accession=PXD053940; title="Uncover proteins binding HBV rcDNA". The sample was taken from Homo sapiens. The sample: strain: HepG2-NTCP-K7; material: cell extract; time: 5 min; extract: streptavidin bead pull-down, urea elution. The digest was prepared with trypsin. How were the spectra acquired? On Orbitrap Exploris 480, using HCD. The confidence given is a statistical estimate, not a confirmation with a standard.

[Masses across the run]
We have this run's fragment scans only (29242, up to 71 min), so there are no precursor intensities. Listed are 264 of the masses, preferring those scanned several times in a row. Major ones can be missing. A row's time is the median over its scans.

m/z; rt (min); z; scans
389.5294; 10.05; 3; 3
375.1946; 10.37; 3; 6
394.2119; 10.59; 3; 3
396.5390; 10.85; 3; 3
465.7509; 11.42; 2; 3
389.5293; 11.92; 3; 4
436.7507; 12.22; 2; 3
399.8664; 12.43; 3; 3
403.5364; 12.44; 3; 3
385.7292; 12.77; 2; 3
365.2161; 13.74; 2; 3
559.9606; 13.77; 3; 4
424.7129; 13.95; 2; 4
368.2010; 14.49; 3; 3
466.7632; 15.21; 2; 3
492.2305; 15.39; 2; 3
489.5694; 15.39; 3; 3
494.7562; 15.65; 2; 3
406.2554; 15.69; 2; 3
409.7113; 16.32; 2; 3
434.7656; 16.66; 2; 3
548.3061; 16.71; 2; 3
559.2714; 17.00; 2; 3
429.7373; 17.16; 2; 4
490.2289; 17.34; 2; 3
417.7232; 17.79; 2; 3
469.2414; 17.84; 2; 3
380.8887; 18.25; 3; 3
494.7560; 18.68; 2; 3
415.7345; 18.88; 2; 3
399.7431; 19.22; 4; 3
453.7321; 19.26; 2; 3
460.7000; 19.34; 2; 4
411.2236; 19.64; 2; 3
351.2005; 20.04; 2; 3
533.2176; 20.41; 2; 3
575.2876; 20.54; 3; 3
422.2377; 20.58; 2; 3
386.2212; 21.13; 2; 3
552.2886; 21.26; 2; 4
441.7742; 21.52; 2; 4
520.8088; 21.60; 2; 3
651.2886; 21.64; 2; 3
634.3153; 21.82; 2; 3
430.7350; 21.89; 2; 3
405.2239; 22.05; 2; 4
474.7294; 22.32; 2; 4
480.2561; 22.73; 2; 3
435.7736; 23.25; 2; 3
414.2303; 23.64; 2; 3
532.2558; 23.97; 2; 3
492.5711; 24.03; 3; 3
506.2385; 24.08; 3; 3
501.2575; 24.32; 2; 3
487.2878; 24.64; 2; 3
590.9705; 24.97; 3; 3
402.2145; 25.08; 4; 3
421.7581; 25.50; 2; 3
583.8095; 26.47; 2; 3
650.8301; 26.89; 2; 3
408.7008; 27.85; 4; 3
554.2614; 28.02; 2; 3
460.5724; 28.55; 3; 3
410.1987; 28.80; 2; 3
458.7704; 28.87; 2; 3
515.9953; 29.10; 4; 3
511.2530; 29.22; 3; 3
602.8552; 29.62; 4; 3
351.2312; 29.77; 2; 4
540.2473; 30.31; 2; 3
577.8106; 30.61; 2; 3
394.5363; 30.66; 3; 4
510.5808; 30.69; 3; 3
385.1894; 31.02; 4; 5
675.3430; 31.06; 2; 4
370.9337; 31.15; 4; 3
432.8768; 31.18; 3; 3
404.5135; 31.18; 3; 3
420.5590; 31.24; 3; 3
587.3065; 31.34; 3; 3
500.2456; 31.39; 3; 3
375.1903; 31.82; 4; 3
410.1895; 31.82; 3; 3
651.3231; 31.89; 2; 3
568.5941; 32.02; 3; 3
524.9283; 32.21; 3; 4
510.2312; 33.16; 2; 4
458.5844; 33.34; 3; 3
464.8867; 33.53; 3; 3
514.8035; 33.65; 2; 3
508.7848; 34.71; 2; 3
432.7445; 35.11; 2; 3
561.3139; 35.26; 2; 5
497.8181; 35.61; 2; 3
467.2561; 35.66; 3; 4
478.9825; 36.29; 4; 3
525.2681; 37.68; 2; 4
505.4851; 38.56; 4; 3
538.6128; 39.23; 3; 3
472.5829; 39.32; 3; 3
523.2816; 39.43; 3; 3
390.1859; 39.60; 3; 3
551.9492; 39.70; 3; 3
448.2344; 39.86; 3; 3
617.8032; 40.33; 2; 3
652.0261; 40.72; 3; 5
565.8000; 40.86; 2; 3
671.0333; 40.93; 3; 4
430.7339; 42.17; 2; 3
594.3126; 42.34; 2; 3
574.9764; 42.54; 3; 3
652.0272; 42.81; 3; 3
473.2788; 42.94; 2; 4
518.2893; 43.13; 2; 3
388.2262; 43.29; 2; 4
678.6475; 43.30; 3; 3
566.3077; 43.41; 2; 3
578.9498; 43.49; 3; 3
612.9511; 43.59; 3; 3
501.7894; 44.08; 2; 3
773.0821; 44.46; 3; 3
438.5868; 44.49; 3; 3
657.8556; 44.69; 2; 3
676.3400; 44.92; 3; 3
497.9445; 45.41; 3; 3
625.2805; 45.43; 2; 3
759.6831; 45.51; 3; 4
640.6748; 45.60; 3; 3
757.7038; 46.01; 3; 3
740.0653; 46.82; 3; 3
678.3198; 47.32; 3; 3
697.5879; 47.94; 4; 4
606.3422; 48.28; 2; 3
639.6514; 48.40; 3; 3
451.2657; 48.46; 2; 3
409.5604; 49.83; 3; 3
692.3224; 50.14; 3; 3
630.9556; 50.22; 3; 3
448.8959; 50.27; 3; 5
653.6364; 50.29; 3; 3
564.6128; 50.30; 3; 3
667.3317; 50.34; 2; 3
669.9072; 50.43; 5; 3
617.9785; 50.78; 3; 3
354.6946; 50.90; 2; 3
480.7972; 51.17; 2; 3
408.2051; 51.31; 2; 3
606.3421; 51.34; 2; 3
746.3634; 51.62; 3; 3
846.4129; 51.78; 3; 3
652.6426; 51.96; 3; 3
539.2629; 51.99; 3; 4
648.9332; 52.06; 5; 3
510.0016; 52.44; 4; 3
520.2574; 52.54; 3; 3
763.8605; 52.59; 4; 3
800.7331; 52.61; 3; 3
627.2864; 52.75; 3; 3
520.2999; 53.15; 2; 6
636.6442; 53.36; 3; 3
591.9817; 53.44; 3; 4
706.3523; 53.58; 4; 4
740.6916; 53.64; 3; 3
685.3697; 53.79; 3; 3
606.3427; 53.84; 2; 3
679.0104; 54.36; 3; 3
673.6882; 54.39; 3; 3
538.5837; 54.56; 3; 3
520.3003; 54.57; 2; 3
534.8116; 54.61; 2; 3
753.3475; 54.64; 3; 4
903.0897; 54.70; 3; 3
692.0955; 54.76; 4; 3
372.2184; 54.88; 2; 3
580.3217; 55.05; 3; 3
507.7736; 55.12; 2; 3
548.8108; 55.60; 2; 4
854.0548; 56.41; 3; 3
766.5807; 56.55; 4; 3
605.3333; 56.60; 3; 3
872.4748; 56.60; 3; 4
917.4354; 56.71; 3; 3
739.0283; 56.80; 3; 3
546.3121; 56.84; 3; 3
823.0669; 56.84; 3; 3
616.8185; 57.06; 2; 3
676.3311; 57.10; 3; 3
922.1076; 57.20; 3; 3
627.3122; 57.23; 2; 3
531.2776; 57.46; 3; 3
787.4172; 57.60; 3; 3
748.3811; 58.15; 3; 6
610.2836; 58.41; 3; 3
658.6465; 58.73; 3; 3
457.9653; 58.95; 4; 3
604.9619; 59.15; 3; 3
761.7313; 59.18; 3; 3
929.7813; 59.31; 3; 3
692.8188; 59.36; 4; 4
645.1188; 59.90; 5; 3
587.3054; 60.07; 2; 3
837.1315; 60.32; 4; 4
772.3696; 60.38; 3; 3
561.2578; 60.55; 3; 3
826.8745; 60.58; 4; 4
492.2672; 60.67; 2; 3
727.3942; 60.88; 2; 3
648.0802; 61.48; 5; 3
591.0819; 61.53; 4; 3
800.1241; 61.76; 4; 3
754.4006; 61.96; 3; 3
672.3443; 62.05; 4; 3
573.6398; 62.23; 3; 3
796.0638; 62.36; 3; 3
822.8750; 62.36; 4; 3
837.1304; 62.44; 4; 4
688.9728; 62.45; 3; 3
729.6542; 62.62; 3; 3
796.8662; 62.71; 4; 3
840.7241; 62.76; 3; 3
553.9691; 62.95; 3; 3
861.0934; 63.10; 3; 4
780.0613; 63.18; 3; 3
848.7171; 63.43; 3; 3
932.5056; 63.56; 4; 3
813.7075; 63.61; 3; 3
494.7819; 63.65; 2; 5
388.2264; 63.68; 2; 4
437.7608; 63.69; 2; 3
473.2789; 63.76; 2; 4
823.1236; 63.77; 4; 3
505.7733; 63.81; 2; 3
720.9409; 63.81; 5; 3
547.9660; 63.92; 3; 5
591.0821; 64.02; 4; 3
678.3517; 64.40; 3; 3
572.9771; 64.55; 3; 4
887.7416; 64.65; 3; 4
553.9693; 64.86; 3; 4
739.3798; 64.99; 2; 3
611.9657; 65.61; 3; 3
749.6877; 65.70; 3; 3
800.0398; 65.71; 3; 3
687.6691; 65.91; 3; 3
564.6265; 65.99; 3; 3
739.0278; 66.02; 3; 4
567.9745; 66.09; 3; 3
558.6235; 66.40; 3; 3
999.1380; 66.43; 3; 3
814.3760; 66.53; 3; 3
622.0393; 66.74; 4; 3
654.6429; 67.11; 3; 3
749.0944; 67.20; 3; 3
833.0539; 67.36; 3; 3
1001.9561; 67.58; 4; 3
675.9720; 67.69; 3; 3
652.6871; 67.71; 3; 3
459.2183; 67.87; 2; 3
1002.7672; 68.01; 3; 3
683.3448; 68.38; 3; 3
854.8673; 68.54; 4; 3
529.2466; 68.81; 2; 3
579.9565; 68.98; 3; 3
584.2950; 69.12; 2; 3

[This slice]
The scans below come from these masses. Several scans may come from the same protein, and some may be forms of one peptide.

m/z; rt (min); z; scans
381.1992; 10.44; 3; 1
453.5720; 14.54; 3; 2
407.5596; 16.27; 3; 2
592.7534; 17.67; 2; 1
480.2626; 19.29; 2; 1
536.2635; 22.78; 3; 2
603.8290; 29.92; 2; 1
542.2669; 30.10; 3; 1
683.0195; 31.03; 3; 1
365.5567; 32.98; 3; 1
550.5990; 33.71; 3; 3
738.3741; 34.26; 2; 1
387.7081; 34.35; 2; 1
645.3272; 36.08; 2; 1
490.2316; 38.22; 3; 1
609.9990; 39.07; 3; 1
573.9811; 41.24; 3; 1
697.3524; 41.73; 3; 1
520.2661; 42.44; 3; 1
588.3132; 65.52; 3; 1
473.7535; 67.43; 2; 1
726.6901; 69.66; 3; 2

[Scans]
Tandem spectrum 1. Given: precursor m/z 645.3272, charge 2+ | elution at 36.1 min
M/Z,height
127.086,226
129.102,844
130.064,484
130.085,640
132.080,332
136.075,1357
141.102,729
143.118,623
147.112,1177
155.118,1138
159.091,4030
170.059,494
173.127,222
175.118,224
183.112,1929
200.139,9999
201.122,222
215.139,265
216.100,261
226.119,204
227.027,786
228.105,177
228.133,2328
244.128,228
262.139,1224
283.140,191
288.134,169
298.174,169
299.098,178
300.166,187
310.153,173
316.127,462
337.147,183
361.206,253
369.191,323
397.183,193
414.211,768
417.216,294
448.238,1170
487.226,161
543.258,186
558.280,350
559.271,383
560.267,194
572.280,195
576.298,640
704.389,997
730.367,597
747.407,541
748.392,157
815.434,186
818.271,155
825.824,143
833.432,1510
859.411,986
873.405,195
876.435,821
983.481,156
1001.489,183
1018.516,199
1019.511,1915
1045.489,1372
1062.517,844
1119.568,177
Interpreted peaks:
* 147.112 = y1+
* 262.139 = y2+
* 361.206 = y3+
* 448.238 = y4+
* 576.298 = y5+
* 747.407 = y6+
* 876.435 = y7+
* 1062.517 = y8+
* 228.133 = b2+
* 414.211 = b3+
* 543.258 = b4+
* 572.280 = b9++
* 129.102 = y1-H2O+
* 130.085 = y1-NH3+
* 244.128 = y2-H2O+
* 558.280 = y5-H2O+
* 559.271 = y5-NH3+
* 730.367 = y6-NH3+
* 859.411 = y7-NH3+
* 1045.489 = y8-NH3+
* 397.183 = b3-NH3+
* 200.139 = a2+
* 288.134 = internal WE-CO
* 300.166 = internal K[+43.0058]Q
* 316.127 = internal WE
* 487.226 = internal WEK[+43.0058]
* 159.091 = Imm-W
Putative peptide: NLWEK[+43.0058]QSVDK (confidence 90%)
From: Caldesmon (CALD1, Q05682)

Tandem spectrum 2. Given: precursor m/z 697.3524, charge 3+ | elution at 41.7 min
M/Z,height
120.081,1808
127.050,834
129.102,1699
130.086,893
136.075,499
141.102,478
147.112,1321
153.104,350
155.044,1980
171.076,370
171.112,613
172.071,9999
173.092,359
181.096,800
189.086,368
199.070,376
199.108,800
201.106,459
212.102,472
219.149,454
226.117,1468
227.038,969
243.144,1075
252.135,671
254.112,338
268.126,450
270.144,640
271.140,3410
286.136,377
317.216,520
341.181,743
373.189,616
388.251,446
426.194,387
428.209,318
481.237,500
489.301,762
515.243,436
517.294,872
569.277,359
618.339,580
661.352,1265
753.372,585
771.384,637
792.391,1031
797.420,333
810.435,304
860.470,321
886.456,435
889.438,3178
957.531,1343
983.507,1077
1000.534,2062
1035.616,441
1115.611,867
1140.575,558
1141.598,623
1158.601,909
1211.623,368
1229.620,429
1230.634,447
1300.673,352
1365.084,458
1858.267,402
Interpreted peaks:
* 147.112 = y1+
* 317.216 = y3+
* 388.251 = y4+
* 489.301 = y5+
* 618.339 = y6+
* 1000.534 = y9+
* 1158.601 = y11+
* 1229.620 = y12+
* 1300.673 = y13+
* 172.071 = b2+
* 271.140 = b3+
* 129.102 = y1-H2O+
* 130.086 = y1-NH3+
* 886.456 = y8-NH3+
* 983.507 = y9-NH3+
* 1140.575 = y11-H2O+
* 1141.598 = y11-NH3+
* 1211.623 = y12-H2O+
* 155.044 = b2-NH3+
* 254.112 = b3-NH3+
* 243.144 = a3+
* 171.112 = internal GL
* 173.092 = internal TA
* 181.096 = internal PT-H2O
* 199.108 = internal PT
* 212.102 = internal PN
* 252.135 = internal PTA-H2O
* 268.126 = internal SPT-H2O
* 270.144 = internal PTA
* 286.136 = internal SPT
* 341.181 = internal PTAA
* 120.081 = Imm-F
* 1230.634 = y12+ M+1
Putative peptide: GNVFSSPTAAGTPNK[+43.0058]ETAGLK (confidence 80%); or anything else (confidence 20%)
From: Caldesmon (CALD1, Q05682), if the peptide is right

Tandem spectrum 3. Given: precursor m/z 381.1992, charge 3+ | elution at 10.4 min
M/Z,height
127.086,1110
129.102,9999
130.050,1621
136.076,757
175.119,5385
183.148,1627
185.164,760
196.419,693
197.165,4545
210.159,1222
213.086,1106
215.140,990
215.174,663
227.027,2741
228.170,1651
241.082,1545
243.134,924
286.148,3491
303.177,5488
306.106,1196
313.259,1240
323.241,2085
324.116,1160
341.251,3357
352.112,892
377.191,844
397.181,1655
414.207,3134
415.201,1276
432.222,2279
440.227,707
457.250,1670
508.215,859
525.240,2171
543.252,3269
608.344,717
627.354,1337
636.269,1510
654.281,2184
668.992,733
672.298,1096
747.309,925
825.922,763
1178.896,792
Interpreted peaks:
* 175.119 = y1+
* 303.177 = y2+
* 432.222 = y3+
* 543.252 = y4+
* 672.298 = y5+
* 228.170 = b2+
* 341.251 = b3+
* 286.148 = y2-NH3+
* 414.207 = y3-H2O+
* 415.201 = y3-NH3+
* 525.240 = y4-H2O+
* 654.281 = y5-H2O+
* 210.159 = b2-H2O+
* 323.241 = b3-H2O+
* 313.259 = a3+
* 213.086 = internal EE[-18.0106]-CO
* 215.140 = internal LE-CO
* 241.082 = internal EE[-18.0106]
* 243.134 = internal LE
Putative peptide: KVLEEE[-18.0106]EQR (confidence 60%); or KVLEEEE[-18.0106]QR (confidence 30%)
The fragments leave the site open.
From: Caldesmon (CALD1, Q05682)

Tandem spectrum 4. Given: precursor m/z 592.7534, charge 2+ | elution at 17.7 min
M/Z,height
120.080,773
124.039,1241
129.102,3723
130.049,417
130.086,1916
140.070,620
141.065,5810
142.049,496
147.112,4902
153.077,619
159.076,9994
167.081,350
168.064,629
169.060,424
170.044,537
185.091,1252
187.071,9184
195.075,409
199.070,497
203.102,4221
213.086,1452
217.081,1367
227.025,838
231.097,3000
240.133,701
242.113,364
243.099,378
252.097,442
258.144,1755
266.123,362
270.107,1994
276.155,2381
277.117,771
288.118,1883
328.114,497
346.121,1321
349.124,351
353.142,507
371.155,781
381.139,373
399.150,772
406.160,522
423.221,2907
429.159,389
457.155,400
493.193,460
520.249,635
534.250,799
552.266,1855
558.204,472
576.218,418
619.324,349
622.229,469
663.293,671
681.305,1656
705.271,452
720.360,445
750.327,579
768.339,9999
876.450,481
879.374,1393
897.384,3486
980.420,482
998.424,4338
Interpreted peaks:
* 147.112 = y1+
* 276.155 = y2+
* 423.221 = y3+
* 552.266 = y4+
* 681.305 = y5+
* 768.339 = y6+
* 897.384 = y7+
* 998.424 = y8+
* 187.071 = b2+
* 288.118 = b3+
* 129.102 = y1-H2O+
* 130.086 = y1-NH3+
* 258.144 = y2-H2O+
* 534.250 = y4-H2O+
* 663.293 = y5-H2O+
* 750.327 = y6-H2O+
* 879.374 = y7-H2O+
* 980.420 = y8-H2O+
* 169.060 = b2-H2O+
* 270.107 = b3-H2O+
* 399.150 = b4-H2O+
* 159.076 = a2+
* 199.070 = internal ES-H2O
* 203.102 = internal ET-CO
* 213.086 = internal ET-H2O
* 217.081 = internal ES
* 231.097 = internal ET
* 277.117 = internal EF
* 328.114 = internal ESE-H2O
* 346.121 = internal ESE
* 406.160 = internal EEF
* 493.193 = internal SEEF
* 120.080 = Imm-F
Putative peptide: GETESEEFEK (confidence 99%)
From: Caldesmon (CALD1, Q05682)

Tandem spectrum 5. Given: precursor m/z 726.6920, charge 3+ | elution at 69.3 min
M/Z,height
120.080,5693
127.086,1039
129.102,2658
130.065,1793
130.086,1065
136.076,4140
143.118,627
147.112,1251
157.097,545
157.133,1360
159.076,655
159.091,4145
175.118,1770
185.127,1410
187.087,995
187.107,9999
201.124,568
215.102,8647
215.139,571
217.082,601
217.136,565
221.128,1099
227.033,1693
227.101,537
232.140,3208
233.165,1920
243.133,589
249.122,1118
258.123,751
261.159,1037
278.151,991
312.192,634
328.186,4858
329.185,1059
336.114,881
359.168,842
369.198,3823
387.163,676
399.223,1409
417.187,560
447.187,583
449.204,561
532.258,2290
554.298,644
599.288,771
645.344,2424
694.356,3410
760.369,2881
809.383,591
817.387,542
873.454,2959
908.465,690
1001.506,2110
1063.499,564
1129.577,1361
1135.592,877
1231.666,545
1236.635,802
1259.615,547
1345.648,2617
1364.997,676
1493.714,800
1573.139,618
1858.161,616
Interpreted peaks:
* 175.118 = y1+
* 232.140 = y2+
* 369.198 = y3+
* 532.258 = y4+
* 645.344 = y5+
* 760.369 = y6+
* 873.454 = y7+
* 1001.506 = y8+
* 1129.577 = y9+
* 1345.648 = y11+
* 215.102 = b2+
* 328.186 = b3+
* 399.223 = b4+
* 258.123 = y4-NH3++
* 187.107 = a2+
* 157.133 = internal LA-CO
* 185.127 = internal LA
* 217.082 = internal SE
* 221.128 = internal TF-CO
* 249.122 = internal TF
* 359.168 = internal AWT
* 120.080 = Imm-F
* 136.076 = Imm-Y
* 159.091 = Imm-W
Putative peptide: DVLAWTFSEQQLDLYHGR (confidence 99%)
From: Signal-induced proliferation-associated protein 1 (SIPA1, Q96FS4)

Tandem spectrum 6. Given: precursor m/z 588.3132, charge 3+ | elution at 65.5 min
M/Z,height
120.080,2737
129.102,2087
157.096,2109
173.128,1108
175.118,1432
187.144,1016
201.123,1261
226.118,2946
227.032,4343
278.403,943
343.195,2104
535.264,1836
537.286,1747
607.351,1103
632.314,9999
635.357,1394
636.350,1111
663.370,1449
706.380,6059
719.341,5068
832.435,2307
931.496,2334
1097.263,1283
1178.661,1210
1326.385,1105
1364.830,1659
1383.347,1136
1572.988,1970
Interpreted peaks:
* 175.118 = y1+
* 535.264 = y4+
* 632.314 = y5+
* 719.341 = y6+
* 832.435 = y7+
* 157.096 = b1+
* 635.357 = b5+
* 706.380 = b6+
* 931.496 = b8+
* 129.102 = a1+
* 607.351 = a5+
* 173.128 = internal LS-CO
* 201.123 = internal LS
* 226.118 = internal PQ
Putative peptide: [+43.0058]-LLEHVAPQLSPSC[+57.0215]LR (confidence 85%); or anything else (confidence 15%)
From: Signal-induced proliferation-associated protein 1 (SIPA1, Q96FS4)

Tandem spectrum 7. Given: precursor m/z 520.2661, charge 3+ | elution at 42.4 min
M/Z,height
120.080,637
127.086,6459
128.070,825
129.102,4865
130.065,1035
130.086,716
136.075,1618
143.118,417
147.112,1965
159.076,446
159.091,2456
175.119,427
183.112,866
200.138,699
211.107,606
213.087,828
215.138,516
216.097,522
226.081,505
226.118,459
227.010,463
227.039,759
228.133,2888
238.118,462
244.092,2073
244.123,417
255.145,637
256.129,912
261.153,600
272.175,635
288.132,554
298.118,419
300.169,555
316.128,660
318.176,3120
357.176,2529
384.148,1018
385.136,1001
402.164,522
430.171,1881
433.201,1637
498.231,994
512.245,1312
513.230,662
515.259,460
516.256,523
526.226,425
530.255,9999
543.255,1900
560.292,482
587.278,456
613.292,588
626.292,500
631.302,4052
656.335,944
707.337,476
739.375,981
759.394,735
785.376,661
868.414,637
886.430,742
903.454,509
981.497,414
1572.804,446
Interpreted peaks:
* 147.112 = y1+
* 261.153 = y2+
* 318.176 = y3+
* 433.201 = y4+
* 530.255 = y5+
* 631.302 = y6+
* 903.454 = y8+
* 228.133 = b2+
* 357.176 = b3+
* 543.255 = b4+
* 656.335 = b5+
* 129.102 = y1-H2O+
* 130.086 = y1-NH3+
* 512.245 = y5-H2O+
* 513.230 = y5-NH3+
* 613.292 = y6-H2O+
* 785.376 = y7-NH3+
* 886.430 = y8-NH3+
* 211.107 = b2-NH3+
* 526.226 = b4-NH3+
* 739.375 = b6-H2O+
* 200.138 = a2+
* 515.259 = a4+
* 213.087 = internal PD
* 215.138 = internal LT
* 216.097 = internal NE-CO
* 226.081 = internal NE-H2O
* 244.092 = internal NE
* 272.175 = internal WL-CO
* 288.132 = internal EW-CO
* 298.118 = internal EW-H2O
* 300.169 = internal WL
* 316.128 = internal EW
* 384.148 = internal PDGN
* 430.171 = internal NEW
* 159.091 = Imm-W
Putative peptide: INEWLTK[+43.0058]TPDGNK (confidence 90%)
From: Caldesmon (CALD1, Q05682)

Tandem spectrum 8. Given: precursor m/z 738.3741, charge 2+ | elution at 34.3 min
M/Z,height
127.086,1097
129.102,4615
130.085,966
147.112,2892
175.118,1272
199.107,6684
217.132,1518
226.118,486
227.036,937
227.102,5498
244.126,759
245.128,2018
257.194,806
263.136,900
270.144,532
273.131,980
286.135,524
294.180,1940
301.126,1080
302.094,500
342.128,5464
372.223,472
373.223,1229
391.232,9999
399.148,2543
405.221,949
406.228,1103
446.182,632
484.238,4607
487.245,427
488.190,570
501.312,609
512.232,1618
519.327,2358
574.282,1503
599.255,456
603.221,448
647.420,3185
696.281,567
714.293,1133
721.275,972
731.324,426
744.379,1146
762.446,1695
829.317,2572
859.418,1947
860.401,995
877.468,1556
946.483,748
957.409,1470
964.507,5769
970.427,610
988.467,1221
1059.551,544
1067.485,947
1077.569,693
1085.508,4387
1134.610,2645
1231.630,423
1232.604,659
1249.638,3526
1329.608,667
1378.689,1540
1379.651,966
Interpreted peaks:
* 147.112 = y1+
* 294.180 = y2+
* 391.232 = y3+
* 519.327 = y4+
* 647.420 = y5+
* 762.446 = y6+
* 877.468 = y7+
* 964.507 = y8+
* 1134.610 = y10+
* 1249.638 = y11+
* 1378.689 = y12+
* 227.102 = b2+
* 342.128 = b3+
* 399.148 = b4+
* 512.232 = b5+
* 714.293 = b7+
* 829.317 = b8+
* 957.409 = b9+
* 1085.508 = b10+
* 129.102 = y1-H2O+
* 130.085 = y1-NH3+
* 373.223 = y3-H2O+
* 501.312 = y4-H2O+
* 1231.630 = y11-H2O+
* 1232.604 = y11-NH3+
* 696.281 = b7-H2O+
* 1067.485 = b10-H2O+
* 199.107 = a2+
* 484.238 = a5+
* 217.132 = internal PF-CO
* 244.126 = internal DK
* 245.128 = internal PF
* 257.194 = internal KK
* 302.094 = internal EDG
* 372.223 = internal DKK
* 487.245 = internal DDKK
Putative peptide: PEDGLSDDKKPFK (confidence 99%)
From: Caldesmon (CALD1, Q05682)

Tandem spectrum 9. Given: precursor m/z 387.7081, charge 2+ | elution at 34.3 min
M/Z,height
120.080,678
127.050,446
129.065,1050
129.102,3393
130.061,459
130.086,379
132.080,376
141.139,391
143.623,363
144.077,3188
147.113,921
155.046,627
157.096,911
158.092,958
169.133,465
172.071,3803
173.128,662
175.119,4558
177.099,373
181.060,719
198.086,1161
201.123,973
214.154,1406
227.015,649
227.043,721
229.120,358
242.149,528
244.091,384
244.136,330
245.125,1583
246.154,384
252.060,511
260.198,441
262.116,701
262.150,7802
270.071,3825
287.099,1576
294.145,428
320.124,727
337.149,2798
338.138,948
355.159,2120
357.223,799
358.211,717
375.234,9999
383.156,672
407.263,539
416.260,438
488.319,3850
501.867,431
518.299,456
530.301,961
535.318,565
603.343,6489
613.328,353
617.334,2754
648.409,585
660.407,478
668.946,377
Interpreted peaks:
* 175.119 = y1+
* 262.150 = y2+
* 375.234 = y3+
* 488.319 = y4+
* 603.343 = y5+
* 172.071 = b2+
* 287.099 = b3+
* 158.092 = y1-NH3+
* 245.125 = y2-NH3+
* 357.223 = y3-H2O+
* 358.211 = y3-NH3+
* 155.046 = b2-NH3+
* 270.071 = b3-NH3+
* 383.156 = b4-NH3+
* 144.077 = a2+
* 173.128 = internal LS-CO
* 201.123 = internal LS
* 229.120 = internal DL
Putative peptide: GNDLLSR (confidence 99%)
From: Filamin A-interacting protein 1-like (FILIP1L, Q4L180)

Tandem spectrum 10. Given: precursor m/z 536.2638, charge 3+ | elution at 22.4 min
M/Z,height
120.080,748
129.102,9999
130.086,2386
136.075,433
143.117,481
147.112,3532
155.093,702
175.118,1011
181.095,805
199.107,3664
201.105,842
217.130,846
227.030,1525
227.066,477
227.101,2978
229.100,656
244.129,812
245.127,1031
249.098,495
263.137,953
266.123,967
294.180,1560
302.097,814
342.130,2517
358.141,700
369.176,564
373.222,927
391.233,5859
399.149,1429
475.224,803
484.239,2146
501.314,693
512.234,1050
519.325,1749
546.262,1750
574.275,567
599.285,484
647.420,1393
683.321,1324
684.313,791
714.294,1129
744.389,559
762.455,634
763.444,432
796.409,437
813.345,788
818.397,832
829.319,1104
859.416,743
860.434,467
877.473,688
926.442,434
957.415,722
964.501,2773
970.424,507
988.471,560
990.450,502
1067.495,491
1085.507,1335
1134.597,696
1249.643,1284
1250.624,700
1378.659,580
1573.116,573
Compared with scan 8, this peptide measures about 131.04 Da heavier. The peaks in common include scan 8's y4+, y5+, y6+, y7+, y8+, y10+, y11+ and y12+. Moved by the same mass: scan 8's b2+ to 358.141 (b3+ here).
Interpreted peaks:
* 147.112 = y1+
* 294.180 = y2+
* 391.233 = y3+
* 519.325 = y4+
* 647.420 = y5+
* 762.455 = y6+
* 877.473 = y7+
* 964.501 = y8+
* 1134.597 = y10+
* 1249.643 = y11+
* 1378.659 = y12+
* 229.100 = b2+
* 358.141 = b3+
* 129.102 = y1-H2O+
* 130.086 = y1-NH3+
* 501.314 = y4-H2O+
* 373.222 = y6-NH3++
* 860.434 = y7-NH3+
* 201.105 = a2+
* 302.097 = internal EDG
* 342.130 = internal PED
* 399.149 = internal PEDG
* 512.234 = internal PEDGL
* 120.080 = Imm-F
Putative peptide: MPEDGLSDDKKPFK (confidence 99%)
From: Caldesmon (CALD1, Q05682)
Looks chimeric with: HQAFEAELHANADR, charge 3, m/z 536.92; its peaks: y1+ 175.118, b2+ 266.123, y4+ 475.224, y5+ 546.262, y6+ 683.321, b7+ 813.345

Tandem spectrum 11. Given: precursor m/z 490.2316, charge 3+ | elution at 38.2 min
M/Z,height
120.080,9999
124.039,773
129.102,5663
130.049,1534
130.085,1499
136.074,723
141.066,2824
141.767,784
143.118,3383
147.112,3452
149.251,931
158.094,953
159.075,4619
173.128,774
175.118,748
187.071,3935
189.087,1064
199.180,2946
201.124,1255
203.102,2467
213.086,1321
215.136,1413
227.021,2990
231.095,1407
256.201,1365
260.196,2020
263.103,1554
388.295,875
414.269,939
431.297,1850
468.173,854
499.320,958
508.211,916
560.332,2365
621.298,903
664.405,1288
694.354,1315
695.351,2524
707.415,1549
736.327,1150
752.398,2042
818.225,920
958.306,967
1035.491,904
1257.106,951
Interpreted peaks:
* 147.112 = y1+
* 260.196 = y2+
* 431.297 = y3+
* 187.071 = b2+
* 129.102 = y1-H2O+
* 130.085 = y1-NH3+
* 414.269 = y3-NH3+
* 1035.491 = y8-NH3+
* 159.075 = a2+
* 120.080 = Imm-F
Putative peptide: GETESEEFEK[+43.0058]LK (confidence 90%)
From: Caldesmon (CALD1, Q05682)

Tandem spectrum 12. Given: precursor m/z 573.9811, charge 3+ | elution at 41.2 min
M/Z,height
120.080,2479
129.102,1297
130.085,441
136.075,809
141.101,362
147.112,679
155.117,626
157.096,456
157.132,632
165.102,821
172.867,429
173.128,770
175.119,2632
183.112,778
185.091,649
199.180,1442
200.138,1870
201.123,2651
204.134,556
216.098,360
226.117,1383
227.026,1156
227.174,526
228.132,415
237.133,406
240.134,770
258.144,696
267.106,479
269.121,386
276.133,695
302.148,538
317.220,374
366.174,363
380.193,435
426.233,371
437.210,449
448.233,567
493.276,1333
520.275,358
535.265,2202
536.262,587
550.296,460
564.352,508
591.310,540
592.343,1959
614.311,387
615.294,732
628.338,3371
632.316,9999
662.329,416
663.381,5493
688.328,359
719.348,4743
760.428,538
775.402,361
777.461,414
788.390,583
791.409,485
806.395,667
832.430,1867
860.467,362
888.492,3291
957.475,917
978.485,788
Compared with scan 6, this peptide measures about 43.00 Da lighter. The peaks in common include scan 6's y1+, y4+, y5+, y6+ and y7+. Moved by the same mass: scan 6's b6+ to 663.381, b8+ to 888.492.
Interpreted peaks:
* 175.119 = y1+
* 448.233 = y3+
* 535.265 = y4+
* 632.316 = y5+
* 719.348 = y6+
* 832.430 = y7+
* 227.174 = b2+
* 493.276 = b4+
* 592.343 = b5+
* 663.381 = b6+
* 760.428 = b7+
* 888.492 = b8+
* 614.311 = y5-H2O+
* 615.294 = y5-NH3+
* 520.275 = y9-H2O++
* 628.338 = b12-NH3++
* 199.180 = a2+
* 564.352 = a5+
* 860.467 = precursor++
* 157.096 = internal SP-CO
* 173.128 = internal LS-CO
* 183.112 = internal LS-H2O
* 185.091 = internal SP
* 201.123 = internal LS
* 226.117 = internal PQ
* 237.133 = internal HV
* 267.106 = internal EH
* 366.174 = internal EHV
* 380.193 = internal LEH
* 426.233 = internal PQLS
* 437.210 = internal EHVA
Putative peptide: LLEHVAPQLSPSC[+57.0215]LR (confidence 99%)
From: Signal-induced proliferation-associated protein 1 (SIPA1, Q96FS4)

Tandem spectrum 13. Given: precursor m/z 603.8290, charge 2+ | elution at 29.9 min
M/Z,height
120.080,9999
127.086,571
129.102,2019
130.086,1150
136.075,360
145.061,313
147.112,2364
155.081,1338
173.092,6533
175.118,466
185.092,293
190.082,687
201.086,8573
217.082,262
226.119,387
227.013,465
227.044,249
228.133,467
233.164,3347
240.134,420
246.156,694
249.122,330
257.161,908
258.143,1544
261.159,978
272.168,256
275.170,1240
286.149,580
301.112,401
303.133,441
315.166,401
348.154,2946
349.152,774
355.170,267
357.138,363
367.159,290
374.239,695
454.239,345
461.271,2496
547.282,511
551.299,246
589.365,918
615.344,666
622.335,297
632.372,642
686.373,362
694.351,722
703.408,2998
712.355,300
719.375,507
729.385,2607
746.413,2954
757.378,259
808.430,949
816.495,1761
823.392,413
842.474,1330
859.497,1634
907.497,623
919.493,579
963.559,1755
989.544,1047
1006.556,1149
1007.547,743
Interpreted peaks:
* 147.112 = y1+
* 275.170 = y2+
* 374.239 = y3+
* 461.271 = y4+
* 632.372 = y5+
* 746.413 = y6+
* 859.497 = y7+
* 1006.556 = y8+
* 201.086 = b2+
* 348.154 = b3+
* 129.102 = y1-H2O+
* 130.086 = y1-NH3+
* 257.161 = y2-H2O+
* 258.143 = y2-NH3+
* 615.344 = y5-NH3+
* 729.385 = y6-NH3+
* 842.474 = y7-NH3+
* 989.544 = y8-NH3+
* 173.092 = a2+
* 228.133 = internal LN
* 233.164 = internal FL-CO
* 261.159 = internal FL
* 286.149 = internal NK[+43.0058]
* 315.166 = internal SVQ
* 120.080 = Imm-F
Putative peptide: AEFLNK[+43.0058]SVQK (confidence 90%)
From: Caldesmon (CALD1, Q05682)

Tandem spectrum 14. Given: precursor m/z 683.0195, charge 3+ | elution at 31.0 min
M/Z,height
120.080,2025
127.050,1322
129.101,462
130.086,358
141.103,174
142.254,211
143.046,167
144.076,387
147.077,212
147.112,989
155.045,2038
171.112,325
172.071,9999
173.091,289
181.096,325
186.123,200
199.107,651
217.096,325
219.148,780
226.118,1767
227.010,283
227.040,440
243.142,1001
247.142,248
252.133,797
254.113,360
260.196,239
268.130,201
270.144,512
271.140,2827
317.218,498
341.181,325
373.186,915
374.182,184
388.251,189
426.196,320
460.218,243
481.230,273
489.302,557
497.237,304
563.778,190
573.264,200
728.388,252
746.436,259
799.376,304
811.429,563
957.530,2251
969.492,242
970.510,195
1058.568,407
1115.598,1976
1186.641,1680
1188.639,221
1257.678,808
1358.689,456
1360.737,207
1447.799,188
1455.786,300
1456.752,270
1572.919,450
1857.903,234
Interpreted peaks:
* 147.112 = y1+
* 260.196 = y2+
* 317.218 = y3+
* 388.251 = y4+
* 489.302 = y5+
* 746.436 = y7+
* 957.530 = y9+
* 1058.568 = y10+
* 1115.598 = y11+
* 1186.641 = y12+
* 1257.678 = y13+
* 1455.786 = y15+
* 728.388 = y15++
* 172.071 = b2+
* 271.140 = b3+
* 129.101 = y1-H2O+
* 130.086 = y1-NH3+
* 155.045 = b2-NH3+
* 254.113 = b3-NH3+
* 144.076 = a2+
* 243.142 = a3+
* 171.112 = internal GL
* 173.091 = internal TA
* 181.096 = internal PT-H2O
* 199.107 = internal PT
* 219.148 = internal VF-CO
* 247.142 = internal VF
* 252.133 = internal PTA-H2O
* 270.144 = internal PTA
* 341.181 = internal PTAA
* 120.080 = Imm-F
Putative peptide: GNVFSSPTAAGTPNKETAGLK (confidence 99%)
From: Caldesmon (CALD1, Q05682)

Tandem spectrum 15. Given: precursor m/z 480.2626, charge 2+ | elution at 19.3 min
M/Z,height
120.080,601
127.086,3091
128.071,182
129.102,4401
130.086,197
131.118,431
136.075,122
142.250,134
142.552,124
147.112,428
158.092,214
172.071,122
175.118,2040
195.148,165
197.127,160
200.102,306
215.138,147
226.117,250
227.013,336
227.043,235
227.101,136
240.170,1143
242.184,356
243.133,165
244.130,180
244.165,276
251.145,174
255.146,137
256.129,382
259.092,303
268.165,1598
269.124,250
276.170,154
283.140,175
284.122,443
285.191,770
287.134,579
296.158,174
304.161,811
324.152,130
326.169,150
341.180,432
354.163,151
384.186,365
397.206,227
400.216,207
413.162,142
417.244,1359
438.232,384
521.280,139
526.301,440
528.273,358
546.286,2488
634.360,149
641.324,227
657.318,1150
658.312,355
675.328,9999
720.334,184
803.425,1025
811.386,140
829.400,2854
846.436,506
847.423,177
Interpreted peaks:
* 175.118 = y1+
* 304.161 = y2+
* 417.244 = y3+
* 546.286 = y4+
* 675.328 = y5+
* 846.436 = y6+
* 285.191 = b2+
* 158.092 = y1-NH3+
* 287.134 = y2-NH3+
* 400.216 = y3-NH3+
* 528.273 = y4-H2O+
* 657.318 = y5-H2O+
* 829.400 = y6-NH3+
* 268.165 = b2-NH3+
* 397.206 = b3-NH3+
* 215.138 = internal EI-CO
* 243.133 = internal EI
* 259.092 = internal EE
Putative peptide: LK[+43.0058]EEIER (confidence 75%); or [+43.0058]-LKEEIER (confidence 15%)
The fragments leave the site open.
From: Caldesmon (CALD1, Q05682) (or a close relative)

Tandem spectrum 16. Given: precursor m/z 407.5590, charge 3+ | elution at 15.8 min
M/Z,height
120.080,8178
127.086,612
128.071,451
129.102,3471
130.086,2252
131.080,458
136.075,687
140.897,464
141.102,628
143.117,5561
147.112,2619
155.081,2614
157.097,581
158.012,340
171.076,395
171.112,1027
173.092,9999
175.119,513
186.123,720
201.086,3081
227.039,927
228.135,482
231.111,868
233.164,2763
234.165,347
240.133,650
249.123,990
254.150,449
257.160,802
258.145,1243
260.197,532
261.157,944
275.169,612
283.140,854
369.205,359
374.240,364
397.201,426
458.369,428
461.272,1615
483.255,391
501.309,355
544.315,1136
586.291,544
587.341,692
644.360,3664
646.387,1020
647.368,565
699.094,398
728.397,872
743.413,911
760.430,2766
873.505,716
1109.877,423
Compared with scan 13, the neutral mass is about 14.01 Da heavier. The peaks in common include that scan's b2+, y1+, y2+, y3+ and y4+. Shifted by that mass: scan 13's y5+ to 646.387, y6+ to 760.430, y7+ to 873.505.
Interpreted peaks:
* 147.112 = y1+
* 275.169 = y2+
* 374.240 = y3+
* 461.272 = y4+
* 646.387 = y5+
* 760.430 = y6+
* 873.505 = y7+
* 201.086 = b2+
* 129.102 = y1-H2O+
* 130.086 = y1-NH3+
* 257.160 = y2-H2O+
* 258.145 = y2-NH3+
* 173.092 = a2+
* 228.135 = internal LN
* 233.164 = internal FL-CO
* 261.157 = internal FL
* 120.080 = Imm-F
* 234.165 = internal FL-CO M+1
Putative peptide: AEFLNK[+57.0215]SVQK (confidence 90%)
From: Caldesmon (CALD1, Q05682)

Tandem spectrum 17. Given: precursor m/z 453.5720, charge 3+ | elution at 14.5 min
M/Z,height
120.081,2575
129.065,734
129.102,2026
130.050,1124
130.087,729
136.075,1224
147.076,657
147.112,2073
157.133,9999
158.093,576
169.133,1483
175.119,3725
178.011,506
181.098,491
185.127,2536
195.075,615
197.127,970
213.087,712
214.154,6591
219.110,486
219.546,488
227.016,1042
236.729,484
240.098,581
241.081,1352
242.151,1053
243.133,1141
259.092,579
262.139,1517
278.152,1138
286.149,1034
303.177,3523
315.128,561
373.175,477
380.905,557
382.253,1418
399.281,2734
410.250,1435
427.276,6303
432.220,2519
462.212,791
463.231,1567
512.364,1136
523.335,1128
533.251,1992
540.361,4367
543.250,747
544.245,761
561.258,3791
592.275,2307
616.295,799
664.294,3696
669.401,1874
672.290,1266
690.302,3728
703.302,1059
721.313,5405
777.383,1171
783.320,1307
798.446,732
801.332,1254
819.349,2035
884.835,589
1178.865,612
Interpreted peaks:
* 175.119 = y1+
* 303.177 = y2+
* 432.220 = y3+
* 561.258 = y4+
* 690.302 = y5+
* 819.349 = y6+
* 427.276 = b3+
* 540.361 = b4+
* 669.401 = b5+
* 798.446 = b6+
* 158.093 = y1-NH3+
* 286.149 = y2-NH3+
* 543.250 = y4-H2O+
* 672.290 = y5-H2O+
* 801.332 = y6-H2O+
* 410.250 = b3-NH3+
* 523.335 = b4-NH3+
* 399.281 = a3+
* 512.364 = a4+
Putative peptide: RK[+43.0058]VLEEEEQR (confidence 65%); or [+43.0058]-RKVLEEEEQR (confidence 25%)
The fragments leave the site open.
From: Caldesmon (CALD1, Q05682)

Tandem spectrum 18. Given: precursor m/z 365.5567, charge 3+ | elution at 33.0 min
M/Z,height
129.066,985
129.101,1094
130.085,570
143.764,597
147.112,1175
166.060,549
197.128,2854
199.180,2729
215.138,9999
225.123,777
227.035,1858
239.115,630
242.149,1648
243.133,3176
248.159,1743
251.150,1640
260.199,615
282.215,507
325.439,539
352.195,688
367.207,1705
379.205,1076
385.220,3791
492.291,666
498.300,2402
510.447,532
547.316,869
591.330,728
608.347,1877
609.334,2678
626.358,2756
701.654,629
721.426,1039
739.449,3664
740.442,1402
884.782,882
Interpreted peaks:
* 147.112 = y1+
* 248.159 = y2+
* 385.220 = y3+
* 498.300 = y4+
* 626.358 = y5+
* 739.449 = y6+
* 243.133 = b2+
* 129.101 = y1-H2O+
* 130.085 = y1-NH3+
* 367.207 = y3-H2O+
* 608.347 = y5-H2O+
* 609.334 = y5-NH3+
* 721.426 = y6-H2O+
* 225.123 = b2-H2O+
* 215.138 = a2+
* 242.149 = internal LQ
* 251.150 = internal IH
* 352.195 = internal IHT
* 379.205 = internal QIH
* 492.291 = internal LQIH
Putative peptide: LEILQIHTK (confidence 99%)
From: Transitional endoplasmic reticulum ATPase (VCP, P55072)

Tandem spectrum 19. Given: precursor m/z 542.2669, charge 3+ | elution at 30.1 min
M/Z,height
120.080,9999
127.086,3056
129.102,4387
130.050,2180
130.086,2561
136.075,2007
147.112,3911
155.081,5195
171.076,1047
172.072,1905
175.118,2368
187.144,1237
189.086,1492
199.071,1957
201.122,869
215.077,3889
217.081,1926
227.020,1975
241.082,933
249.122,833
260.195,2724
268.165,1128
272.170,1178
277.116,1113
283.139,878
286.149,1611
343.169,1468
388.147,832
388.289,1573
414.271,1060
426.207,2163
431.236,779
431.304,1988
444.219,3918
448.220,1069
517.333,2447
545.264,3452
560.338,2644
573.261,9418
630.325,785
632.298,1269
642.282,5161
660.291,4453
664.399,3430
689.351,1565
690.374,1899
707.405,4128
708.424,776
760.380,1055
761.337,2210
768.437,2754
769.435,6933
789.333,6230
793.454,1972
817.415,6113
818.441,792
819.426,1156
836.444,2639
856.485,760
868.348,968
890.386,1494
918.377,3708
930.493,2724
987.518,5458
Relative to scan 11, this peptide measures about 156.11 Da heavier. The peaks in common include scan 11's y1+ and y2+. Shifted by that mass: that scan's b2+ to 343.169 (b3+ here).
Interpreted peaks:
* 147.112 = y1+
* 260.195 = y2+
* 560.338 = y4+
* 707.405 = y5+
* 836.444 = y6+
* 343.169 = b3+
* 444.219 = b4+
* 573.261 = b5+
* 660.291 = b6+
* 789.333 = b7+
* 918.377 = b8+
* 129.102 = y1-H2O+
* 130.086 = y1-NH3+
* 414.271 = y3-NH3+
* 690.374 = y5-NH3+
* 818.441 = y6-H2O+
* 819.426 = y6-NH3+
* 426.207 = b4-H2O+
* 642.282 = b6-H2O+
* 545.264 = a5+
* 632.298 = a6+
* 761.337 = a7+
* 890.386 = a8+
* 189.086 = internal ES-CO
* 199.071 = internal ES-H2O
* 217.081 = internal ES
* 249.122 = internal EF-CO
* 277.116 = internal EF
* 448.220 = internal FEK[+43.0058]
* 120.080 = Imm-F
Putative peptide: RGETESEEFEK[+43.0058]LK (confidence 90%)
From: Caldesmon (CALD1, Q05682)

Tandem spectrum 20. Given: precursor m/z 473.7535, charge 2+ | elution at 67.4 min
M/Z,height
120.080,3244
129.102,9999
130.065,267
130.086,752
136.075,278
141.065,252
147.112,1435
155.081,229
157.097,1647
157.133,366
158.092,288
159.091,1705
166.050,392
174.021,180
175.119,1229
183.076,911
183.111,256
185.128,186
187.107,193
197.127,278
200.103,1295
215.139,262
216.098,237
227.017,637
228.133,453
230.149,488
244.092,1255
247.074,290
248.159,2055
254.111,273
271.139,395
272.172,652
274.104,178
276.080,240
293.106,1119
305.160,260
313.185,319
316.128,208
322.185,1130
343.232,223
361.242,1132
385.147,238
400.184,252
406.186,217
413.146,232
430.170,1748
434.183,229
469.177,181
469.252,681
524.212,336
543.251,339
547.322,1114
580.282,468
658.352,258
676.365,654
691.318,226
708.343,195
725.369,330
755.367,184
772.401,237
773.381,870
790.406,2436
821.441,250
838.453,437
Interpreted peaks:
* 147.112 = y1+
* 248.159 = y2+
* 361.242 = y3+
* 547.322 = y4+
* 676.365 = y5+
* 790.406 = y6+
* 157.097 = b1+
* 271.139 = b2+
* 400.184 = b3+
* 130.086 = y1-NH3+
* 230.149 = y2-H2O+
* 343.232 = y3-H2O+
* 658.352 = y5-H2O+
* 772.401 = y6-H2O+
* 773.381 = y6-NH3+
* 254.111 = b2-NH3+
* 129.102 = a1+
* 197.127 = internal LT-H2O
* 215.139 = internal LT
* 216.098 = internal NE-CO
* 244.092 = internal NE
* 316.128 = internal EW
* 430.170 = internal NEW
* 543.251 = internal NEWL
* 159.091 = Imm-W
Putative peptide: [+43.0058]-INEWLTK (confidence 85%); or anything else (confidence 15%)
From: Caldesmon (CALD1, Q05682)

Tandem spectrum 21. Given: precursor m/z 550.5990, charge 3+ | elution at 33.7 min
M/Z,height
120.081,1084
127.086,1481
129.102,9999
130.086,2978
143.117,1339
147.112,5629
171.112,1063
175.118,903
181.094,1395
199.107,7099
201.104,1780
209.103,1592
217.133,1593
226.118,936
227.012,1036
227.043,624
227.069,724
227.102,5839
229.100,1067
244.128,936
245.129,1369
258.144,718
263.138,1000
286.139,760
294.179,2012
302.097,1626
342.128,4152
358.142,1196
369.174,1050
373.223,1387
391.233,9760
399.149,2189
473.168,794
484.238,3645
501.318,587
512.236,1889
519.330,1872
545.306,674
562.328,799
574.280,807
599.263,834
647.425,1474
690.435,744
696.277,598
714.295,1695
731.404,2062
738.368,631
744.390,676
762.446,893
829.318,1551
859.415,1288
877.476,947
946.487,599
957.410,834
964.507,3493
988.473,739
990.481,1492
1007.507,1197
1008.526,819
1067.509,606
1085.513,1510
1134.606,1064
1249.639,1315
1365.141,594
Interpreted peaks: no assignments
Putative peptide: no confident match

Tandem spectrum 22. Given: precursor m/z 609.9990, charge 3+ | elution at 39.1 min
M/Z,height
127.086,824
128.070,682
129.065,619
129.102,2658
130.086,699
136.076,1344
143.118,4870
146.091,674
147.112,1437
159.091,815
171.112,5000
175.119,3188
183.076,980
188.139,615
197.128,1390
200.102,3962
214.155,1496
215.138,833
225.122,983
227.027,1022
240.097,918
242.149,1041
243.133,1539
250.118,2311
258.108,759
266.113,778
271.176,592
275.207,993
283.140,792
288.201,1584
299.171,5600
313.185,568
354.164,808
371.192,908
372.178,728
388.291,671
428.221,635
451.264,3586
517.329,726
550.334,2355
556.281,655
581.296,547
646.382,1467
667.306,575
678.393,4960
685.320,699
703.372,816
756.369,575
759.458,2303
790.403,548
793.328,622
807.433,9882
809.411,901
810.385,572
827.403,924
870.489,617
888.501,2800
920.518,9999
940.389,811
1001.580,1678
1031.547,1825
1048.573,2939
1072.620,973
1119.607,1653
Interpreted peaks:
* 147.112 = y1+
* 275.207 = y2+
* 388.291 = y3+
* 517.329 = y4+
* 646.382 = y5+
* 759.458 = y6+
* 888.501 = y7+
* 1001.580 = y8+
* 1072.620 = y9+
* 428.221 = b3+
* 556.281 = b4+
* 685.320 = b5+
* 756.369 = b6+
* 827.403 = b7+
* 129.102 = y1-H2O+
* 130.086 = y1-NH3+
* 870.489 = y7-H2O+
* 283.140 = b2-NH3+
* 667.306 = b5-H2O+
* 810.385 = b7-NH3+
Putative peptide: [+43.0058]-QKQQEAALELEELKK (confidence 55%); or QK[+43.0058]QQEAALELEELKK (confidence 35%)
The fragments leave the site open.
From: Caldesmon (CALD1, Q05682)

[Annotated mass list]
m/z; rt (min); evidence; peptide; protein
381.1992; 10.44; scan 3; KVLEEE[-18.0106]EQR (site uncertain); CALD1
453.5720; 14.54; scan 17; RK[+43.0058]VLEEEEQR (site uncertain); CALD1
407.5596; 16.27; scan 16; AEFLNK[+57.0215]SVQK; CALD1
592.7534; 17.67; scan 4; GETESEEFEK; CALD1
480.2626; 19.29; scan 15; LK[+43.0058]EEIER (site uncertain); CALD1 (or a close relative)
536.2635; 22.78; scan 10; MPEDGLSDDKKPFK; CALD1
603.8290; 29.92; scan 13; AEFLNK[+43.0058]SVQK; CALD1
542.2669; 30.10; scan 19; RGETESEEFEK[+43.0058]LK; CALD1
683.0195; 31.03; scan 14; GNVFSSPTAAGTPNKETAGLK; CALD1
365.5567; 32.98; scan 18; LEILQIHTK; VCP
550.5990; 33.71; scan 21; no label; -
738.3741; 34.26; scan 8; PEDGLSDDKKPFK; CALD1
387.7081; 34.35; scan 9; GNDLLSR; FILIP1L
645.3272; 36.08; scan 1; NLWEK[+43.0058]QSVDK; CALD1
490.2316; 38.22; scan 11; GETESEEFEK[+43.0058]LK; CALD1
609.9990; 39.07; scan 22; [+43.0058]-QKQQEAALELEELKK (site uncertain); CALD1
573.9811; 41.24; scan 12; LLEHVAPQLSPSC[+57.0215]LR; SIPA1
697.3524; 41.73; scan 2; GNVFSSPTAAGTPNK[+43.0058]ETAGLK (uncertain); CALD1, if the peptide is right
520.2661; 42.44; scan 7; INEWLTK[+43.0058]TPDGNK; CALD1
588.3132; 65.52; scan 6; [+43.0058]-LLEHVAPQLSPSC[+57.0215]LR; SIPA1
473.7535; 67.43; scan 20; [+43.0058]-INEWLTK; CALD1
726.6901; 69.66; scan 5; DVLAWTFSEQQLDLYHGR; SIPA1

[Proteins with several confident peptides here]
- Scans 1, 3, 4, 7, 8, 10, 11, 13, 14, 15, 16, 17, 19, 20 and 22: 14 peptides of Caldesmon (CALD1, Q05682). These scans cover residues 543-570, 576-585, 604-610, 622-635, 650-659, 719-739, 746-758 and 777-786 of its 793 residues. 1 of the peptides could also come from a close relative. Scan 2 may belong here too.
- Scans 5, 6 and 12: 2 peptides of Signal-induced proliferation-associated protein 1 (SIPA1, Q96FS4). These scans cover residues 295-309 and 636-653 of its 1042 residues.